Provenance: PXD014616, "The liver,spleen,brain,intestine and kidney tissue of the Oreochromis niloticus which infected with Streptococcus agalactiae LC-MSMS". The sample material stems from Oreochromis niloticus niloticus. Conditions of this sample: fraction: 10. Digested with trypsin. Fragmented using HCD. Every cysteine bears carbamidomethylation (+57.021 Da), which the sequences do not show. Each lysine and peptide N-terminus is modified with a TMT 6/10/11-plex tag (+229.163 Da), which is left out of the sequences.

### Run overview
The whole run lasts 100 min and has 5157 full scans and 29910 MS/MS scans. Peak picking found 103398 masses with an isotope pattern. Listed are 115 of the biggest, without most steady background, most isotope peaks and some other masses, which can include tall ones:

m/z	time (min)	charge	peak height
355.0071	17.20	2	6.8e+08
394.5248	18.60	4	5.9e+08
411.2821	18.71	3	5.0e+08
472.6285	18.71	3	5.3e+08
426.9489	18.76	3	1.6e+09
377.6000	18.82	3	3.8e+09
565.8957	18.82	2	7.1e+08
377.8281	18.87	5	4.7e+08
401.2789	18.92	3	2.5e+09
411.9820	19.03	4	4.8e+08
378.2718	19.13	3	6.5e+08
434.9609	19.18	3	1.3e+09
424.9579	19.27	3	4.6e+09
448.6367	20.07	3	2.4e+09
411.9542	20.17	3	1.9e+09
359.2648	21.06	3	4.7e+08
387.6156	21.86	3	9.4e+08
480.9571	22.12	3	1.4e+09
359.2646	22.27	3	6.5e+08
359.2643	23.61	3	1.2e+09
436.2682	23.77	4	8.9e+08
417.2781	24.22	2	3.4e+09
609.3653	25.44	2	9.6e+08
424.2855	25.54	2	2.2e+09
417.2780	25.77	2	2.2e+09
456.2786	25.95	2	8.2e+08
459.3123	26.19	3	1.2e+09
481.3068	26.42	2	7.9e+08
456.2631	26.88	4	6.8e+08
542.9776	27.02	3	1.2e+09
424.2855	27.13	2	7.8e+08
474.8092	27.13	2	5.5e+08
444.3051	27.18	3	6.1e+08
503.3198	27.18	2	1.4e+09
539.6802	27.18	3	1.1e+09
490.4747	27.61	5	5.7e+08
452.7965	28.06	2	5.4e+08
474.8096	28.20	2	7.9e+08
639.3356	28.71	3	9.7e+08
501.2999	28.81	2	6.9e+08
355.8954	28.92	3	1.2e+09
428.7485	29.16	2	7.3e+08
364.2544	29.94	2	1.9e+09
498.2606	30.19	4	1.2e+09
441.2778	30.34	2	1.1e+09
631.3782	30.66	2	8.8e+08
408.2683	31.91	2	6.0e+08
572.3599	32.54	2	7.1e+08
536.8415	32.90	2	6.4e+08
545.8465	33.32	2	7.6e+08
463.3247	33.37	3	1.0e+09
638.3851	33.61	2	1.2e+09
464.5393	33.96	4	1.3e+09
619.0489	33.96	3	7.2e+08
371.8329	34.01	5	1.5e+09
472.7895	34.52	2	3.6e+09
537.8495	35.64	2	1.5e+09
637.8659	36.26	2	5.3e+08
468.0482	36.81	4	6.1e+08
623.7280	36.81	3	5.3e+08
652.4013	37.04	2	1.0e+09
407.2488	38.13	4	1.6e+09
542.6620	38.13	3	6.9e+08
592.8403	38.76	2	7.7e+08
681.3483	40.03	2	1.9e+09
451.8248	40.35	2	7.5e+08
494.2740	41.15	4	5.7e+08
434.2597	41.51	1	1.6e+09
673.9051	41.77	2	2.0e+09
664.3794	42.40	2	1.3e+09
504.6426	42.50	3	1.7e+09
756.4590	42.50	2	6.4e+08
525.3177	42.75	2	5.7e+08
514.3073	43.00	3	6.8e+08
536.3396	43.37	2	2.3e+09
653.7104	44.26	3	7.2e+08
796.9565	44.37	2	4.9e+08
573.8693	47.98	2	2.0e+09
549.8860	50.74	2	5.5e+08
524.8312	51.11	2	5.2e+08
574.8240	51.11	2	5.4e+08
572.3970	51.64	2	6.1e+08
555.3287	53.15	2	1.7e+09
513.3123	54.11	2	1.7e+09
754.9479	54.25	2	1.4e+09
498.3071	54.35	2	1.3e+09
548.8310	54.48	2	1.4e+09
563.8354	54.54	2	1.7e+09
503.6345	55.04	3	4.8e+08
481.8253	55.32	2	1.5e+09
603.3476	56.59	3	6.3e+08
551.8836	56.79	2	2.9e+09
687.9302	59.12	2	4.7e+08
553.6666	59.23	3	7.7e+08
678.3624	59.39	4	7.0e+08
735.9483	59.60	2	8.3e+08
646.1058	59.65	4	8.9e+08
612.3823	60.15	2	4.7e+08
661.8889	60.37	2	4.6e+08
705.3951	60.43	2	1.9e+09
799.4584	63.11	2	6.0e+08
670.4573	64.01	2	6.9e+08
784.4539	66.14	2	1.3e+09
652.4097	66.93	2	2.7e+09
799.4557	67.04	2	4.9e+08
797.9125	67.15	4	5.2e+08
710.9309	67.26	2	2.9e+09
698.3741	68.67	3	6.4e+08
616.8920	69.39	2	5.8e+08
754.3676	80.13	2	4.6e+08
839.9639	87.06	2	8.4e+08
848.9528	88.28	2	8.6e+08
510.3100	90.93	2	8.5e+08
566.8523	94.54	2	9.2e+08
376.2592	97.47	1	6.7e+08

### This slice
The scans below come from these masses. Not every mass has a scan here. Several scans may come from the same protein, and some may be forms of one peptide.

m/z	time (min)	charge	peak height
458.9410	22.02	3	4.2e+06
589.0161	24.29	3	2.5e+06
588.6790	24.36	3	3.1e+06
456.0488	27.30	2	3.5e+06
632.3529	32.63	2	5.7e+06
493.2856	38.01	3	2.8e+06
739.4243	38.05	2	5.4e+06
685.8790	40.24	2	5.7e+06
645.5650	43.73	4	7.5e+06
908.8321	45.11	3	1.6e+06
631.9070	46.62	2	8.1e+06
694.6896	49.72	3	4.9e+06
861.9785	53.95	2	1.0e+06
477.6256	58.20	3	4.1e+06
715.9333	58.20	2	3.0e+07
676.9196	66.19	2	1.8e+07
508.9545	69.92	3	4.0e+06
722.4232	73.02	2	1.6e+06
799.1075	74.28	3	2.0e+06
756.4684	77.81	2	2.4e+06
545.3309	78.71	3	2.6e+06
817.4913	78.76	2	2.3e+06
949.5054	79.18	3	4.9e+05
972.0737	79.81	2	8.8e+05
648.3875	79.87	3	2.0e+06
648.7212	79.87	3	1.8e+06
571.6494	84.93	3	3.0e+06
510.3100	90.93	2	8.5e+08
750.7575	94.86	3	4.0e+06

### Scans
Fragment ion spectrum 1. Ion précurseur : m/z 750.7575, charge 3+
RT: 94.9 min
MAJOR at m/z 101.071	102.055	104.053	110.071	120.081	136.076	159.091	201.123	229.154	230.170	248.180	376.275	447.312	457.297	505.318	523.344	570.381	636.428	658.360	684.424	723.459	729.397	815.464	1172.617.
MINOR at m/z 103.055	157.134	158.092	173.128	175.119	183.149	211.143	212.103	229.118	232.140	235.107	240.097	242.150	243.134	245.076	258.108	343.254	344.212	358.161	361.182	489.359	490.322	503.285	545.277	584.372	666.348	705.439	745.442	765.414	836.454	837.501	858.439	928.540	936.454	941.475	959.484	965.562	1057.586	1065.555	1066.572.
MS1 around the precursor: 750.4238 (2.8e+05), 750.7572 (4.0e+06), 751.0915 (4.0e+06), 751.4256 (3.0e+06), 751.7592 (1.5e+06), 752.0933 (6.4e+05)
Peak assignments: 376.28 (y1); 523.34 (y2); 636.43 (y3); 723.46 (y4); 837.50 (y5); 965.56 (y6); 344.21 (b1); 457.30 (b2); 570.38 (b3); 684.42 (b4); 815.46 (b5); 928.54 (b6); 1057.59 (b7); 1172.62 (b8); 173.13 (int(SL-CO)); 201.12 (int(SL)); 229.12 (int(DI)); 242.15 (int(IQ)); 243.13 (int(LE)); 245.08 (int(ED)); 358.16 (int(LED)); 101.07 (imm Q); 102.06 (imm E); 104.05 (imm M); 120.08 (imm F); 230.17 (intact tag)
Putative peptide: NLLNMLEDIQNSLFK (0.99)
Protein: Bifunctional glutamate/proline--tRNA ligase (EPRS1, A0A669EJB2)

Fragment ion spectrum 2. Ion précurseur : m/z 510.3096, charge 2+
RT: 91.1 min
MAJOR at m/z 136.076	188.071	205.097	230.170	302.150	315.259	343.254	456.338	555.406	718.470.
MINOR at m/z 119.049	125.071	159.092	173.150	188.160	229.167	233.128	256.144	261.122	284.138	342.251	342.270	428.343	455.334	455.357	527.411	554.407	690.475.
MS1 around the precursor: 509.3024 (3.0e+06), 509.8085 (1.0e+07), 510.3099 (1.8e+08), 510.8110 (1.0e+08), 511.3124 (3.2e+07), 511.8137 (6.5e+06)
Peak assignments: none made
Putative peptide: no reliable match

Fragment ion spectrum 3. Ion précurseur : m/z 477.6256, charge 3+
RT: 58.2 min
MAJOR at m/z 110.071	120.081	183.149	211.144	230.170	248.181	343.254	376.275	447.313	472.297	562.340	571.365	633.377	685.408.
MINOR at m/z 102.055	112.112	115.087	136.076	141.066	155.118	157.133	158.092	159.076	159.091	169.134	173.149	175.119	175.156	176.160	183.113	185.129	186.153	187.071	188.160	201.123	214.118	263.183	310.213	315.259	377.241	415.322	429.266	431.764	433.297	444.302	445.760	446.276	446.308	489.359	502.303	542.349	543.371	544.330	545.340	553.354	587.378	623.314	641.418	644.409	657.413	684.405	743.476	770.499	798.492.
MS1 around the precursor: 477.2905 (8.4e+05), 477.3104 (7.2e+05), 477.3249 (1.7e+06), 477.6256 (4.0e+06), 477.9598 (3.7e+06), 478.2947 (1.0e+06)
Peak assignments: 376.28 (y1); 447.31 (y2); 562.34 (y3); 633.38 (y4); 343.25 (b1); 472.30 (b2); 571.37 (b3); 685.41 (b4); 798.49 (b5); 544.33 (y3-H2O); 553.35 (b3-H2O); 315.26 (a1); 444.30 (a2); 543.37 (a3); 657.41 (a4); 770.50 (a5); 157.13 (int(LA-CO)); 159.08 (int(AD-CO)); 185.13 (int(LA)); 187.07 (int(AD)); 214.12 (int(VN)); 102.06 (imm E); 230.17 (intact tag)
Putative peptide: LEVNLADAK (0.99)
Protein: Lamin A (LMNA, A0A669DZZ3)

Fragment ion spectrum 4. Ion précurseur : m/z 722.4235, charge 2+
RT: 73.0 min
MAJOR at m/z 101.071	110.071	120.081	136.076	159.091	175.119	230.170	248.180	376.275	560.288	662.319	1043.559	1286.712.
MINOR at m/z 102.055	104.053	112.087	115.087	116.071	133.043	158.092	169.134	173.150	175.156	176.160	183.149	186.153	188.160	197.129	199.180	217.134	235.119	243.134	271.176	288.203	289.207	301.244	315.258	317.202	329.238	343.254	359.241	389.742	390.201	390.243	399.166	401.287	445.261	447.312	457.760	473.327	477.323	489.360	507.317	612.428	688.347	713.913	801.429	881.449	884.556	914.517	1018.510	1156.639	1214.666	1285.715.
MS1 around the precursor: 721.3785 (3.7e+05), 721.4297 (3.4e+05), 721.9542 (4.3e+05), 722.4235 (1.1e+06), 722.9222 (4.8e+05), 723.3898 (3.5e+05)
Peak assignments: 175.12 (y1); 288.20 (y2); 401.29 (y3); 884.56 (y7); 317.20 (b1); 445.26 (b2); 560.29 (b3); 688.35 (b4); 801.43 (b5); 914.52 (b6); 1043.56 (b7); 1156.64 (b8); 158.09 (y1-NH3); 271.18 (y2-NH3); 289.21 (a1); 713.91 (parent-NH3²⁺); 101.07 (imm Q); 102.06 (imm E); 112.09 (imm R-NH3); 230.17 (intact tag)
Putative peptide: SQDQLLEILR (0.99)
Protein: Nucleoprotein TPR (TPR, I3JUR2)

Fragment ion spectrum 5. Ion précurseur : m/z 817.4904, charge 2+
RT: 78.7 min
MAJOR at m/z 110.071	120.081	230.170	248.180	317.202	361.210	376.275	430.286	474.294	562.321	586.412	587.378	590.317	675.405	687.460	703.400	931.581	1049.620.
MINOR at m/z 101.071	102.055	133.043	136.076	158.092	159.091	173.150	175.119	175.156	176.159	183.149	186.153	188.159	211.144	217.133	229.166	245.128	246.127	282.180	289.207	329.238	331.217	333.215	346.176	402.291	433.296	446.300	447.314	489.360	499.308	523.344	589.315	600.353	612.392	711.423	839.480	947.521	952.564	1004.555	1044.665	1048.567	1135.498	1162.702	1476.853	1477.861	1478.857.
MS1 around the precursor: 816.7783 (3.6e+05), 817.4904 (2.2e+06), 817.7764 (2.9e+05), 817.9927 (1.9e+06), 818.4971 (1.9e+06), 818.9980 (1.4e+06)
Peak assignments: 376.28 (y1); 489.36 (y2); 586.41 (y3); 687.46 (y4); 931.58 (y6); 1044.67 (y7); 317.20 (b1); 430.29 (b2); 590.32 (b3); 703.40 (b4); 947.52 (b6); 1048.57 (b7); 289.21 (a1); 402.29 (a2); 562.32 (a3); 675.41 (a4); 183.15 (int(IP-CO)); 211.14 (int(IP)); 217.13 (int(PF-CO)); 245.13 (int(PF)); 346.18 (int(PFT)); 120.08 (imm F); 133.04 (imm C(cam)); 230.17 (intact tag)
Putative peptide: SLCIPFTPLK (0.99)
Protein: Bifunctional glutamate/proline--tRNA ligase (EPRS1, A0A669EJB2)

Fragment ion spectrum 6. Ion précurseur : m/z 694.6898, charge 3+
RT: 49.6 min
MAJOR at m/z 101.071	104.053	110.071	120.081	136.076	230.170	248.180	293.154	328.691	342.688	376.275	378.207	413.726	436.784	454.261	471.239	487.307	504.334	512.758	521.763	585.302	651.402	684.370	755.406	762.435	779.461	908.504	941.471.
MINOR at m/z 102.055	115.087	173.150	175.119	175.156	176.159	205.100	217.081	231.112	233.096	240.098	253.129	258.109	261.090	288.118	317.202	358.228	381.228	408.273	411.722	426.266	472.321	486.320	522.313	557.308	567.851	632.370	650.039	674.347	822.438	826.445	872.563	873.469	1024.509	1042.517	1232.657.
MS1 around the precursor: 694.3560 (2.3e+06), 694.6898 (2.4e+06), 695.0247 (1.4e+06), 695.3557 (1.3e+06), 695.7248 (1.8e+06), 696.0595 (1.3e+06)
Peak assignments: 376.28 (y1); 504.33 (y2); 651.40 (y3); 779.46 (y4); 908.50 (y5); 317.20 (b1); 454.26 (b2); 585.30 (b3); 293.15 (b3²⁺); 684.37 (b4); 342.69 (b4²⁺); 755.41 (b5); 378.21 (b5²⁺); 826.45 (b6); 413.73 (b6²⁺); 941.47 (b7); 471.24 (b7²⁺); 1042.52 (b8); 521.76 (b8²⁺); 486.32 (y2-H2O); 487.31 (y2-NH3); 762.44 (y4-NH3); 1024.51 (b8-H2O); 512.76 (b8-H2O²⁺); 426.27 (a2); 557.31 (a3); 205.10 (int(TM-CO)); 217.08 (int(DT)); 233.10 (int(TM)); 240.10 (int(EQ-H2O)); 258.11 (int(EQ)); 261.09 (int(ME)); 288.12 (int(ADT)); 101.07 (imm Q); 102.06 (imm E); 104.05 (imm M); 110.07 (imm H); 120.08 (imm F); 230.17 (intact tag)
Putative peptide: SHMVAADTMEQFQK at M+1 (0.99)
Protein: Bifunctional glutamate/proline--tRNA ligase (EPRS1, A0A669EJB2)

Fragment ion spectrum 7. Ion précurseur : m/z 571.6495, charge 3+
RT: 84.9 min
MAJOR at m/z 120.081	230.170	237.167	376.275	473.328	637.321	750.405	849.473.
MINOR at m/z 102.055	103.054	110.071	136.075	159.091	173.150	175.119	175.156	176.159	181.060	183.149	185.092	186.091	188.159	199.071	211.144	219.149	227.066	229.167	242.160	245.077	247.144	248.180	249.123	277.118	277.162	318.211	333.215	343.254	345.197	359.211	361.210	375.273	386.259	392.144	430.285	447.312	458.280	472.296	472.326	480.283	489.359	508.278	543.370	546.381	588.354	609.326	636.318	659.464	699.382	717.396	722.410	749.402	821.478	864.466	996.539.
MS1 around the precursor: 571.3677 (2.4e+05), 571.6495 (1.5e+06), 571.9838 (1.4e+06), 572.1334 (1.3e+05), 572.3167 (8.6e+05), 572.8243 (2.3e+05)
Peak assignments: 376.28 (y1); 473.33 (y2); 237.17 (y2²⁺); 588.35 (y3); 717.40 (y4); 864.47 (y5); 361.21 (b1); 508.28 (b2); 637.32 (b3); 750.41 (b4); 849.47 (b5); 996.54 (b6); 699.38 (y4-H2O); 333.22 (a1); 480.28 (a2); 609.33 (a3); 722.41 (a4); 821.48 (a5); 219.15 (int(VF-CO)); 227.07 (int(ED-H2O)); 245.08 (int(ED)); 247.14 (int(VF)); 249.12 (int(FE-CO)); 277.12 (int(FE)); 392.14 (int(FED)); 102.06 (imm E); 120.08 (imm F); 230.17 (intact tag)
Putative peptide: MFEIVFEDPK (0.99)
Protein: Bifunctional glutamate/proline--tRNA ligase (EPRS1, A0A669EJB2)

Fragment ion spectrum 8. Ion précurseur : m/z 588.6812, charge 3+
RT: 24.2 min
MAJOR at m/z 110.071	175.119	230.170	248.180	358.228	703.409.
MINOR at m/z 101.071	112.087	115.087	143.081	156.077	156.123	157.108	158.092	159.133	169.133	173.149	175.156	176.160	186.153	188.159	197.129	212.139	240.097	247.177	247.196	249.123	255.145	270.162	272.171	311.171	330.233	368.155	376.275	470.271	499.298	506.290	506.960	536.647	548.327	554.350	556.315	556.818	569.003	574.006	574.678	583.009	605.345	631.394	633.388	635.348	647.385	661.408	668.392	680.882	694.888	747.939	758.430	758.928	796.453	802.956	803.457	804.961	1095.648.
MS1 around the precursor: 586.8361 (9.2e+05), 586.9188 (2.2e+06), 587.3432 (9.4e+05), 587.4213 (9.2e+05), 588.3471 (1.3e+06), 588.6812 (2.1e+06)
Peak assignments: 175.12 (y1); 272.17 (y2); 470.27 (y4); 1095.65 (y8); 548.33 (y8²⁺); 605.35 (y9²⁺); 703.41 (y11²⁺); 358.23 (b1); 554.35 (b3); 668.39 (b4); 647.39 (b8²⁺); 157.11 (y1-H2O); 158.09 (y1-NH3); 255.15 (y2-NH3); 694.89 (y11-NH3²⁺); 330.23 (a1); 311.17 (int(PVN)); 101.07 (imm Q); 112.09 (imm R-NH3); 230.17 (intact tag)
Putative peptide: QPVNPGNKPTPR at M+1 (0.99)
Protein: Nucleoprotein TPR (TPR, I3JUR2)

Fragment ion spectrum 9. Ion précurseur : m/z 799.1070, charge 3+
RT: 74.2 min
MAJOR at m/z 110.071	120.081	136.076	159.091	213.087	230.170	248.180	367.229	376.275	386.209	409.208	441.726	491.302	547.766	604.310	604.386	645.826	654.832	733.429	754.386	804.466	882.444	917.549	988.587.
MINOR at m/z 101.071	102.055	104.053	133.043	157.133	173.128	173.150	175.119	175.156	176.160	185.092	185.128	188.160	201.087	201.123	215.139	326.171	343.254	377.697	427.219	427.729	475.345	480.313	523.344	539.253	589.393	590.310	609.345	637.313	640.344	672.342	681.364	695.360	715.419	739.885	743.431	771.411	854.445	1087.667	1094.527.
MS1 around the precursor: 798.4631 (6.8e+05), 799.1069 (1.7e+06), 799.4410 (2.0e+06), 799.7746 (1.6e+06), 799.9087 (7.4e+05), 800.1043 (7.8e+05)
Peak assignments: 376.28 (y1); 491.30 (y2); 604.39 (y3); 733.43 (y4); 804.47 (y5); 917.55 (y6); 988.59 (y7); 367.23 (b1); 480.31 (b2); 640.34 (b3); 754.39 (b4); 377.70 (b4²⁺); 882.44 (b5); 441.73 (b5²⁺); 1094.53 (b7); 547.77 (b7²⁺); 604.31 (b8²⁺); 654.83 (b9²⁺); 739.89 (b11²⁺); 715.42 (y4-H2O); 539.25 (b7-NH3²⁺); 645.83 (b9-H2O²⁺); 695.36 (b10-H2O²⁺); 854.45 (a5); 157.13 (int(AL-CO)); 173.13 (int(TV-CO)); 185.09 (int(PD-CO)); 185.13 (int(AL)); 201.09 (int(AE)); 201.12 (int(TV)); 213.09 (int(PD)); 215.14 (int(LT)); 326.17 (int(PDL)); 427.22 (int(PDLT)); 101.07 (imm Q); 102.06 (imm E); 110.07 (imm H); 133.04 (imm C(cam)); 230.17 (intact tag)
Putative peptide: HLCNQPDLTVALAELDK (0.99)
Protein: Bifunctional glutamate/proline--tRNA ligase (EPRS1, A0A669EJB2)

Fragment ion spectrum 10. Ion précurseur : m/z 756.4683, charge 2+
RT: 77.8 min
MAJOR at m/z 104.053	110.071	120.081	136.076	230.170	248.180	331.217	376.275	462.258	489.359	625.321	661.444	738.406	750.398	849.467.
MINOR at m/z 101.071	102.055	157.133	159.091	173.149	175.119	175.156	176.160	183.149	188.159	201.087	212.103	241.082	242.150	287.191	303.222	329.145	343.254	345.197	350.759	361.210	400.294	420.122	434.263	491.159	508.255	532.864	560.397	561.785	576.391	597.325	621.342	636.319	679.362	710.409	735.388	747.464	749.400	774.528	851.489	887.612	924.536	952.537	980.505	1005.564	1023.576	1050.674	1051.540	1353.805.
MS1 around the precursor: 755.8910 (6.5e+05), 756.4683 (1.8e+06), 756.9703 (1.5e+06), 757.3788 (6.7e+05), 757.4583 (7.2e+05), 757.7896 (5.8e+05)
Peak assignments: 376.28 (y1); 489.36 (y2); 560.40 (y3); 661.44 (y4); 774.53 (y5); 887.61 (y6); 1050.67 (y7); 331.22 (b1); 462.26 (b2); 625.32 (b3); 738.41 (b4); 851.49 (b5); 952.54 (b6); 1023.58 (b7); 1005.56 (b7-H2O); 303.22 (a1); 434.26 (a2); 597.33 (a3); 710.41 (a4); 924.54 (a6); 747.46 (parent-H2O²⁺); 104.05 (imm M); 136.08 (imm Y); 230.17 (intact tag)
Putative peptide: TMYLITALK (0.99)
Protein: Short chain dehydrogenase/reductase family 16C, member 5a (SDR16C5, A0A669BZQ1)

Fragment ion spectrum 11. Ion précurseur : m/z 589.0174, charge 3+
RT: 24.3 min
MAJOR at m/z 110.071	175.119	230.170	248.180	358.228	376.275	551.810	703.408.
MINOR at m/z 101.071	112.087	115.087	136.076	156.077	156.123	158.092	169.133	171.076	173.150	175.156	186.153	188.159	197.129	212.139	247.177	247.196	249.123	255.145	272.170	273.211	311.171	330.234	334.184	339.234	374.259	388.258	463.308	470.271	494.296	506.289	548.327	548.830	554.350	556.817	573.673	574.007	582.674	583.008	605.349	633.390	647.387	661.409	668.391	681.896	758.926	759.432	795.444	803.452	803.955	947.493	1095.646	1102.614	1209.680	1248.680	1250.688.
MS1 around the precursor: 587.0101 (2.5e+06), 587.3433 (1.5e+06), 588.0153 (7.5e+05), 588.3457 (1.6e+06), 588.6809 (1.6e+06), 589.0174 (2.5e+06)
Peak assignments: 175.12 (y1); 272.17 (y2); 470.27 (y4); 1095.65 (y8); 548.33 (y8²⁺); 1209.68 (y9); 605.35 (y9²⁺); 703.41 (y11²⁺); 358.23 (b1); 554.35 (b3); 668.39 (b4); 647.39 (b8²⁺); 158.09 (y1-NH3); 255.15 (y2-NH3); 330.23 (a1); 582.67 (parent-NH3³⁺); 311.17 (int(PVN)); 101.07 (imm Q); 112.09 (imm R-NH3); 230.17 (intact tag); 548.83 (y8²⁺ M+1); 583.01 (parent-NH3³⁺ M+1)
Putative peptide: QPVNPGNKPTPR at M+2 (0.99)
Protein: Nucleoprotein TPR (TPR, I3JUR2)

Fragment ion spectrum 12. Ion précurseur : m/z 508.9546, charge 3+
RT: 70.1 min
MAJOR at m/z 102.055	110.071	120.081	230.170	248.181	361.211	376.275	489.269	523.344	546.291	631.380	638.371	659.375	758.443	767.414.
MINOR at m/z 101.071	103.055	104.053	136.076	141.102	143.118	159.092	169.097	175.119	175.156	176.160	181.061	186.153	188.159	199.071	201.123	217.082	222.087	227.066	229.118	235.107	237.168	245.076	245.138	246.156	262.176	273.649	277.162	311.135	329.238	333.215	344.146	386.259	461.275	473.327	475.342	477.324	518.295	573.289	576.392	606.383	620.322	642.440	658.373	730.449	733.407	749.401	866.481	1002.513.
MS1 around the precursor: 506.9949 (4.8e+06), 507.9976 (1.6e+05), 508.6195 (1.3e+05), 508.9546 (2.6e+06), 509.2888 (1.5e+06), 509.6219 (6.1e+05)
Peak assignments: none made
Putative peptide: not identified

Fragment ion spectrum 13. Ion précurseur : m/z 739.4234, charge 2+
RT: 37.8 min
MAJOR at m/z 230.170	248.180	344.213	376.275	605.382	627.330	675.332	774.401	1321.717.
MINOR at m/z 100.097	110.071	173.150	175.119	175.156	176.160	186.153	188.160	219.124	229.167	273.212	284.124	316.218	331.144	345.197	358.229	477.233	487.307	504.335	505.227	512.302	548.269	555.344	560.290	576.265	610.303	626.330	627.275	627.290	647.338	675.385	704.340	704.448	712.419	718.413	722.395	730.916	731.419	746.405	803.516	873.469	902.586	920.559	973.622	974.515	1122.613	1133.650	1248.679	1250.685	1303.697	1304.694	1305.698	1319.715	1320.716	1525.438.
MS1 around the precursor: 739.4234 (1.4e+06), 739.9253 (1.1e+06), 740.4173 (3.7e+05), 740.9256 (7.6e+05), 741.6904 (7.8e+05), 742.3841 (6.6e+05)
Peak assignments: 376.28 (y1); 504.34 (y2); 605.38 (y3); 704.45 (y4); 803.52 (y5); 902.59 (y6); 973.62 (y7); 1133.65 (y8); 345.20 (b1); 505.23 (b2); 576.27 (b3); 675.33 (b4); 774.40 (b5); 873.47 (b6); 974.52 (b7); 344.21 (y4-NH3²⁺); 477.23 (a2); 548.27 (a3); 647.34 (a4); 746.41 (a5); 730.92 (parent-NH3²⁺); 331.14 (int(CAV)); 230.17 (intact tag); 731.42 (parent-NH3²⁺ M+1)
Putative peptide: DCAVVVTQK (0.99)
Protein: Proteasome subunit alpha type (PSMA6, A0A669B5A8)

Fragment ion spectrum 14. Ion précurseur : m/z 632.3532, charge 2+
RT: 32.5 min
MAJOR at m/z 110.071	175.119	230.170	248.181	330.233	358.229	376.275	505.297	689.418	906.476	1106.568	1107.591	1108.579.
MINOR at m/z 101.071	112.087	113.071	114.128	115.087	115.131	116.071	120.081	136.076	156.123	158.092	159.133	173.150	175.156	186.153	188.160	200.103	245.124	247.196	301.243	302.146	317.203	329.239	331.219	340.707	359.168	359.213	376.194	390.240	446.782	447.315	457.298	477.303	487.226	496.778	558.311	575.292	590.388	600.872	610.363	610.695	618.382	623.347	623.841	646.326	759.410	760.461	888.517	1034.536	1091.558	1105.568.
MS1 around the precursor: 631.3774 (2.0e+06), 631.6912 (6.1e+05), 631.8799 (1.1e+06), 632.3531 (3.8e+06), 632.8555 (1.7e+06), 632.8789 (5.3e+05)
Peak assignments: 175.12 (y1); 376.19 (y4); 575.29 (y6); 646.33 (y7); 759.41 (y8); 906.48 (y9); 358.23 (b1); 505.30 (b2); 618.38 (b3); 689.42 (b4); 760.46 (b5); 888.52 (b6); 158.09 (y1-NH3); 245.12 (y2-NH3); 302.15 (y3-NH3); 359.17 (y4-NH3); 487.23 (y5-NH3); 330.23 (a1); 477.30 (a2); 590.39 (a3); 623.35 (parent-H2O²⁺); 623.84 (parent-NH3²⁺); 101.07 (imm Q); 112.09 (imm R-NH3); 120.08 (imm F); 230.17 (intact tag)
Putative peptide: QFIAAQGGSR (0.99)
Protein: Bifunctional glutamate/proline--tRNA ligase (EPRS1, A0A669EJB2)

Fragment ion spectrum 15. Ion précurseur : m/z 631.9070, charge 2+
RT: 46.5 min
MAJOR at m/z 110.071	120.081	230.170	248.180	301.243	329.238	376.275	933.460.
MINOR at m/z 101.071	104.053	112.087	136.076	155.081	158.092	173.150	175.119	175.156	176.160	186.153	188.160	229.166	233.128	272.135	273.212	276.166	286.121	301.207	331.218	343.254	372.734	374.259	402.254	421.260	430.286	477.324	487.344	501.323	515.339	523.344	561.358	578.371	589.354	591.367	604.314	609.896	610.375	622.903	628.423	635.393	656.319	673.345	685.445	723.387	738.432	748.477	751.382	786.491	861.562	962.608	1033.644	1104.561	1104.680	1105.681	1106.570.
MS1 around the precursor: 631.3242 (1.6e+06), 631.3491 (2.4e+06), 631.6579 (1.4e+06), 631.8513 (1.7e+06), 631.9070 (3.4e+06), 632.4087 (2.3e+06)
Peak assignments: 376.28 (y1); 477.32 (y2); 578.37 (y3); 635.39 (y4); 748.48 (y5); 861.56 (y6); 962.61 (y7); 301.21 (b1); 402.25 (b2); 515.34 (b3); 628.42 (b4); 685.45 (b5); 786.49 (b6); 273.21 (a1); 374.26 (a2); 487.34 (a3); 622.90 (parent-H2O²⁺); 230.17 (intact tag)
Putative peptide: ATLLGTTK (0.99)
Protein: dipeptidase E (si:dkey-69o16.5, A0A669C6U0)

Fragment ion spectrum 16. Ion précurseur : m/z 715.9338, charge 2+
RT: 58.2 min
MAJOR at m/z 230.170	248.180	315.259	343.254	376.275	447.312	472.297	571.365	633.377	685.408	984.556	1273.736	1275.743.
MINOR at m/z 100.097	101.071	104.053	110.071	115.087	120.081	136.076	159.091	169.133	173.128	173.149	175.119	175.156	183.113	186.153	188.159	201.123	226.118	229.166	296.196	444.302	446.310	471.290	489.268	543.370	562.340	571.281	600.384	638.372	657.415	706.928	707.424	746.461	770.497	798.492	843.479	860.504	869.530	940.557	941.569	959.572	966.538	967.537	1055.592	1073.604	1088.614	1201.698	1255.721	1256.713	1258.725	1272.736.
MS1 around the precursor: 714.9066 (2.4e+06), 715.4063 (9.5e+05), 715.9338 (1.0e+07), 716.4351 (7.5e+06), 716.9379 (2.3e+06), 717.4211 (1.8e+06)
Same neutral mass as scan 3, in a different charge state and at about the same time. The peaks in common include that scan's b2, b3, b4, b5, y1, y2, y3 and y4.
Peak assignments: 376.28 (y1); 447.31 (y2); 562.34 (y3); 633.38 (y4); 746.46 (y5); 860.50 (y6); 959.57 (y7); 1088.61 (y8); 343.25 (b1); 472.30 (b2); 571.37 (b3); 685.41 (b4); 798.49 (b5); 869.53 (b6); 984.56 (b7); 1055.59 (b8); 843.48 (y6-NH3); 941.57 (y7-H2O); 471.29 (y7-H2O²⁺); 966.54 (b7-H2O); 967.54 (b7-NH3); 315.26 (a1); 444.30 (a2); 543.37 (a3); 657.42 (a4); 770.50 (a5); 706.93 (parent-H2O²⁺); 707.42 (parent-NH3²⁺); 230.17 (intact tag)
Putative peptide: LEVNLADAK (0.99)
Protein: Lamin A (LMNA, A0A669DZZ3)

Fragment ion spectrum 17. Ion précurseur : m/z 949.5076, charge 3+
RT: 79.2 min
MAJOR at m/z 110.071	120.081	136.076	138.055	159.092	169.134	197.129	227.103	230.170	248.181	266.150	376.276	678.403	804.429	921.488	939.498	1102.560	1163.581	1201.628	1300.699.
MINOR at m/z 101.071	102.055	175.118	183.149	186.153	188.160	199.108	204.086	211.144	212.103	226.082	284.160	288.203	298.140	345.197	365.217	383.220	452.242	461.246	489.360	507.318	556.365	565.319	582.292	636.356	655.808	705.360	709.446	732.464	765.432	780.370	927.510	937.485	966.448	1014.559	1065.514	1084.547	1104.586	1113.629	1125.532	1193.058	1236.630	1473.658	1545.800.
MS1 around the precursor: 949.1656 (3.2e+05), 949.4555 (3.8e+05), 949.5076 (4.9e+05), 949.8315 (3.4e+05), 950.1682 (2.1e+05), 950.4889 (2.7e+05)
Peak assignments: 376.28 (y1); 507.32 (y2); 636.36 (y3); 937.49 (y6); 1163.58 (y8); 582.29 (y8²⁺); 1545.80 (y12); 1084.55 (y18²⁺); 565.32 (b3); 678.40 (b4); 765.43 (b5); 939.50 (b7); 1102.56 (b8); 1201.63 (b9); 1300.70 (b10); 921.49 (b7-H2O); 266.15 (int(PVS-H2O)); 284.16 (int(PVS)); 298.14 (int(PEA)); 102.06 (imm E); 136.08 (imm Y); 230.17 (intact tag)
Putative peptide: YTALSSSYVVPVSVPEATEEMK at M+1 (0.99)
Protein: Bifunctional glutamate/proline--tRNA ligase (EPRS1, A0A669EJB2)

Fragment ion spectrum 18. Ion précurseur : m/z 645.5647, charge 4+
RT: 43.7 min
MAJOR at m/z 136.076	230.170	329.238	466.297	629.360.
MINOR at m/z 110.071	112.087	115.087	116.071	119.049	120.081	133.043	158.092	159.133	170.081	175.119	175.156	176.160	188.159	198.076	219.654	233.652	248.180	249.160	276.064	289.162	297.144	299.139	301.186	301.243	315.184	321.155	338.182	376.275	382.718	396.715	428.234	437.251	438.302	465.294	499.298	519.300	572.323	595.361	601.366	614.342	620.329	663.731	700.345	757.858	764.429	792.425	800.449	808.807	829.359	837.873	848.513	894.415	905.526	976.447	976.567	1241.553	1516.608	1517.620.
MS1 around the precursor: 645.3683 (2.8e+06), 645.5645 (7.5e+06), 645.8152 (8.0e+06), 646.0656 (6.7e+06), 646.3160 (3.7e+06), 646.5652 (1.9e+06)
Peak assignments: 175.12 (y1); 338.18 (y2); 437.25 (y3); 519.30 (y6²⁺); 620.33 (y8²⁺); 700.35 (y9²⁺); 757.86 (y10²⁺); 837.87 (y11²⁺); 894.42 (y12²⁺); 329.24 (b1); 466.30 (b2); 233.65 (b2²⁺); 629.36 (b3); 315.18 (b3²⁺); 792.43 (b4); 396.72 (b4²⁺); 158.09 (y1-NH3); 321.16 (y2-NH3); 829.36 (y11-NH3²⁺); 301.24 (a1); 438.30 (a2); 601.37 (a3); 764.43 (a4); 276.06 (int(CD)); 110.07 (imm H); 112.09 (imm R-NH3); 133.04 (imm C(cam)); 136.08 (imm Y); 230.17 (intact tag)
Putative peptide: VHYYICDCSDKNEVYR (0.99)
Protein: Short chain dehydrogenase/reductase family 16C, member 5a (SDR16C5, A0A669BZQ1)

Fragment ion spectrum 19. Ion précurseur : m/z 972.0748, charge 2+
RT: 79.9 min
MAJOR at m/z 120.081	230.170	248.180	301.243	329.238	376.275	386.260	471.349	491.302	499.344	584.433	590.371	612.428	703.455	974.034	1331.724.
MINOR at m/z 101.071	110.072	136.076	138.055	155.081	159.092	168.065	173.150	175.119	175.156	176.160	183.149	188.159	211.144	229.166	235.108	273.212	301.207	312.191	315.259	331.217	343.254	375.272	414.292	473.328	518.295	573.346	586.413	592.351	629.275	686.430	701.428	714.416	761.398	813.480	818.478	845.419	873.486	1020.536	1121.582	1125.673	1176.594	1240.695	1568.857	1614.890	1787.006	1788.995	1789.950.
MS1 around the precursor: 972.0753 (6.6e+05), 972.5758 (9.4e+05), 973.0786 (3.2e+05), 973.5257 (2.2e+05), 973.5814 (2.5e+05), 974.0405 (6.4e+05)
Peak assignments: 376.28 (y1); 491.30 (y2); 590.37 (y3); 703.46 (y4); 818.48 (y5); 1020.54 (y7); 1121.58 (y8); 1331.72 (y10); 329.24 (b1); 386.26 (b2); 499.34 (b3); 612.43 (b4); 1125.67 (b9); 1240.70 (b10); 573.35 (y3-NH3); 686.43 (y4-NH3); 301.24 (a1); 471.35 (a3); 584.43 (a4); 183.15 (int(IP-CO)); 211.14 (int(IP)); 312.19 (int(PLT)); 629.28 (int(PLTSDD)); 230.17 (intact tag)
Putative peptide: VGLIPLTSDDIVDK (0.99)
Protein: DNA-directed RNA polymerase II subunit RPB3 (POLR2C, A0A669B411)

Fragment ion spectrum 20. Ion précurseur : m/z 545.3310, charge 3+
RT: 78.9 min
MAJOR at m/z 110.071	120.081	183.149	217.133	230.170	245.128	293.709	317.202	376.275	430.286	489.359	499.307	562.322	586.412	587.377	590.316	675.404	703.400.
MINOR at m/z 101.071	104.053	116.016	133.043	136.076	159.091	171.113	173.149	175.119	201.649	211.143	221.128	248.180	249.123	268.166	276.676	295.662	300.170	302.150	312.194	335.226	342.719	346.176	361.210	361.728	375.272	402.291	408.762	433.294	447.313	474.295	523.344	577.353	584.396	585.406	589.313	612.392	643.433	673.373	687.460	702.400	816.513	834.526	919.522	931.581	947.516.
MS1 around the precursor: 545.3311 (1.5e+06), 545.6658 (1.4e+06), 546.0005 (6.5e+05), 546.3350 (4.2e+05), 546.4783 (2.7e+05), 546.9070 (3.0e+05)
The same neutral mass as scan 5, in a different charge state and at about the same time. Shared peaks include that scan's b3, b4, b6, y1, y2, y3, y4 and y6.
Peak assignments: 376.28 (y1); 489.36 (y2); 586.41 (y3); 293.71 (y3²⁺); 687.46 (y4); 834.53 (y5); 931.58 (y6); 317.20 (b1); 430.29 (b2); 590.32 (b3); 703.40 (b4); 947.52 (b6); 335.23 (y4-H2O²⁺); 816.51 (y5-H2O); 408.76 (y5-H2O²⁺); 402.29 (a2); 562.32 (a3); 675.40 (a4); 919.52 (a6); 183.15 (int(IP-CO)); 211.14 (int(IP)); 217.13 (int(PF-CO)); 221.13 (int(FT-CO)); 245.13 (int(PF)); 249.12 (int(FT)); 312.19 (int(TPL)); 346.18 (int(PFT)); 120.08 (imm F); 133.04 (imm C(cam)); 230.17 (intact tag)
Putative peptide: SLCIPFTPLK (0.99)
Protein: Bifunctional glutamate/proline--tRNA ligase (EPRS1, A0A669EJB2)

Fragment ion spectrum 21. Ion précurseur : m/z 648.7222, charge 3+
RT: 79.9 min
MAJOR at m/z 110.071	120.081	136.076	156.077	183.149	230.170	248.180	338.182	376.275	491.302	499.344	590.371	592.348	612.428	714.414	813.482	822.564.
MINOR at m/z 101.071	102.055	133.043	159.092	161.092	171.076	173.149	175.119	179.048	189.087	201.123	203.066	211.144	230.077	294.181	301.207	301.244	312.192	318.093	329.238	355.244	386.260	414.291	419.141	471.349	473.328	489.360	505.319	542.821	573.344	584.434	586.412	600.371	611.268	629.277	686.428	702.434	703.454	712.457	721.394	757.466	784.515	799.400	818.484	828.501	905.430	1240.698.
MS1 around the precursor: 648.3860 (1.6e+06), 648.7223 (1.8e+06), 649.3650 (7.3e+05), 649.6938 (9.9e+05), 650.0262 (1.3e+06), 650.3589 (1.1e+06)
Peak assignments: 376.28 (y1); 491.30 (y2); 590.37 (y3); 703.45 (y4); 818.48 (y5); 329.24 (b1); 386.26 (b2); 499.34 (b3); 612.43 (b4); 822.56 (b6); 1240.70 (b10); 573.34 (y3-NH3); 686.43 (y4-NH3); 301.24 (a1); 471.35 (a3); 584.43 (a4); 161.09 (int(TS-CO)); 171.08 (int(TS-H2O)); 183.15 (int(IP-CO)); 189.09 (int(TS)); 203.07 (int(SD)); 211.14 (int(IP)); 294.18 (int(PLT-H2O)); 312.19 (int(PLT)); 318.09 (int(SDD)); 419.14 (int(TSDD)); 629.28 (int(PLTSDD)); 230.17 (intact tag)
Putative peptide: VGLIPLTSDDIVDK at M+1 (0.99)
Protein: DNA-directed RNA polymerase II subunit RPB3 (POLR2C, A0A669B411)

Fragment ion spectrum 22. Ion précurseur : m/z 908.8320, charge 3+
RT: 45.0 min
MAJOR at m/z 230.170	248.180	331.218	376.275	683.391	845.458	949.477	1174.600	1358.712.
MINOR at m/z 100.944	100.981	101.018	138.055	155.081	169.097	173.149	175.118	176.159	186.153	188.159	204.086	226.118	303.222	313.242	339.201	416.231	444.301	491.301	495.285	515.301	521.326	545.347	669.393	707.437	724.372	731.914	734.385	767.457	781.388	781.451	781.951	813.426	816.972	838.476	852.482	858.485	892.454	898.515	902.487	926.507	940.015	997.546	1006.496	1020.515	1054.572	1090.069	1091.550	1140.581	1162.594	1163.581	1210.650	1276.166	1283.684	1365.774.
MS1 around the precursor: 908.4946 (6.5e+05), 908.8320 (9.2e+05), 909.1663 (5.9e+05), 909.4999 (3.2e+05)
Peak assignments: 376.28 (y1); 491.30 (y2); 734.39 (y5); 892.45 (y7); 949.48 (y8); 1020.52 (y9); 1091.55 (y10); 1162.59 (y11); 1358.71 (y13); 858.49 (y14²⁺); 940.02 (y15²⁺); 1090.07 (y18²⁺); 1140.58 (y19²⁺); 331.22 (b1); 444.30 (b2); 545.35 (b3); 845.46 (b6); 1365.77 (b8); 683.39 (b8²⁺); 731.91 (b9²⁺); 781.45 (b10²⁺); 816.97 (b11²⁺); 852.48 (b12²⁺); 1174.60 (b20²⁺); 303.22 (a1); 902.49 (parent-H2O³⁺); 339.20 (int(PVAA)); 521.33 (int(YK)); 230.17 (intact tag); 781.95 (b10²⁺ M+1)
Putative peptide: TLTGQDYKPVAAAGGTGGEDK at M+1 (0.99)
Protein: Bifunctional glutamate/proline--tRNA ligase (EPRS1, A0A669EJB2)

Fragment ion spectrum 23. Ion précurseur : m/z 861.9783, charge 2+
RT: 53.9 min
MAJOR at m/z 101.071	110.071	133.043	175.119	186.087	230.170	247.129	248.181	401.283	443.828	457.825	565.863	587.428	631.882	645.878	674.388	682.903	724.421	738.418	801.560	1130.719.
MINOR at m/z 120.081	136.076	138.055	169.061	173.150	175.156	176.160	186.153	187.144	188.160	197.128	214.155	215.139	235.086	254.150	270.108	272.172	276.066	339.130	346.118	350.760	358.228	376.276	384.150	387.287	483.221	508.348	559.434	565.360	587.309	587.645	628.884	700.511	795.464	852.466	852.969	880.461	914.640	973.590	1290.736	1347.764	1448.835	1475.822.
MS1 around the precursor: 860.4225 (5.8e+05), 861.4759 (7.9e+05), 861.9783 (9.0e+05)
Peak assignments: 247.13 (y2); 587.43 (b1); 700.51 (b2); 801.56 (b3); 914.64 (b4); 508.35 (b5²⁺); 1130.72 (b6); 565.86 (b6²⁺); 1290.74 (b7); 645.88 (b7²⁺); 1347.76 (b8); 674.39 (b8²⁺); 1475.82 (b9); 738.42 (b9²⁺); 559.43 (a1); 852.47 (parent-H2O²⁺); 852.97 (parent-NH3²⁺); 346.12 (int(CGQ)); 101.07 (imm Q); 133.04 (imm C(cam)); 230.17 (intact tag)
Putative peptide: KITITDCGQLD at M+1 (0.99)
Protein: Peptidyl-prolyl cis-trans isomerase (PPIF, A0A669BBY6)

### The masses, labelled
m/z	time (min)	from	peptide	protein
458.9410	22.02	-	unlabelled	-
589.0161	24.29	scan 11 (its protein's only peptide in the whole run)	QPVNPGNKPTPR at M+2	TPR (rests on one peptide)
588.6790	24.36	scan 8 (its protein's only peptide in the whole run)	QPVNPGNKPTPR at M+1	TPR (rests on one peptide)
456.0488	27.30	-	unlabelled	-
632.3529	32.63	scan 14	QFIAAQGGSR	EPRS1
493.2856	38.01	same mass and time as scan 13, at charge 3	DCAVVVTQK	PSMA6
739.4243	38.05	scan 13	DCAVVVTQK	PSMA6
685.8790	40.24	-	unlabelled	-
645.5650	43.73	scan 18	VHYYICDCSDKNEVYR	SDR16C5
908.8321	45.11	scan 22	TLTGQDYKPVAAAGGTGGEDK at M+1	EPRS1
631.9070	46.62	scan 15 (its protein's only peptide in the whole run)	ATLLGTTK	si:dkey-69o16.5 (rests on one peptide)
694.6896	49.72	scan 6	SHMVAADTMEQFQK at M+1	EPRS1
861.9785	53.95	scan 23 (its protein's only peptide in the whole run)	KITITDCGQLD at M+1	PPIF (rests on one peptide)
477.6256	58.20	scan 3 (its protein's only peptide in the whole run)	LEVNLADAK	LMNA (rests on one peptide)
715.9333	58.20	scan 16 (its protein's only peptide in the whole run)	LEVNLADAK	LMNA (rests on one peptide)
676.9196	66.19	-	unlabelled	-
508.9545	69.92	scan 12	unlabelled	-
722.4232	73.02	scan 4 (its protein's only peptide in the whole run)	SQDQLLEILR	TPR (rests on one peptide)
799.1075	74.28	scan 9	HLCNQPDLTVALAELDK	EPRS1
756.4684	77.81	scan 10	TMYLITALK	SDR16C5
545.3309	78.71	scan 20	SLCIPFTPLK	EPRS1
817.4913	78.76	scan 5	SLCIPFTPLK	EPRS1
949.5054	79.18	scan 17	YTALSSSYVVPVSVPEATEEMK at M+1	EPRS1
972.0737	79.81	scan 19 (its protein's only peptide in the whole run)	VGLIPLTSDDIVDK	POLR2C (rests on one peptide)
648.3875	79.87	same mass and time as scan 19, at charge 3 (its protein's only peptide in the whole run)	VGLIPLTSDDIVDK	POLR2C (rests on one peptide)
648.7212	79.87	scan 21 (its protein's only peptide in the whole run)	VGLIPLTSDDIVDK at M+1	POLR2C (rests on one peptide)
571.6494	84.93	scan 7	MFEIVFEDPK	EPRS1
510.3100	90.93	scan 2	unlabelled	-
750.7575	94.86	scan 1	NLLNMLEDIQNSLFK	EPRS1

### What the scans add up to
- Scans 1, 5, 6, 7, 9, 14, 17, 20 and 22: 8 peptides of Bifunctional glutamate/proline--tRNA ligase (EPRS1, A0A669EJB2). These scans cover residues 87-103, 471-480, 512-533, 1090-1110, 1398-1407, 1547-1561, 1569-1582 and 1625-1634 of its 1659 residues.
- Scans 4, 8 and 11: 2 peptides of Nucleoprotein TPR (TPR, I3JUR2). These scans cover residues 1200-1209 and 1686-1697 of its 2364 residues.
- Scans 10 and 18: 2 peptides of Short chain dehydrogenase/reductase family 16C, member 5a (SDR16C5, A0A669BZQ1). These scans cover residues 88-103 and 310-318 of its 350 residues.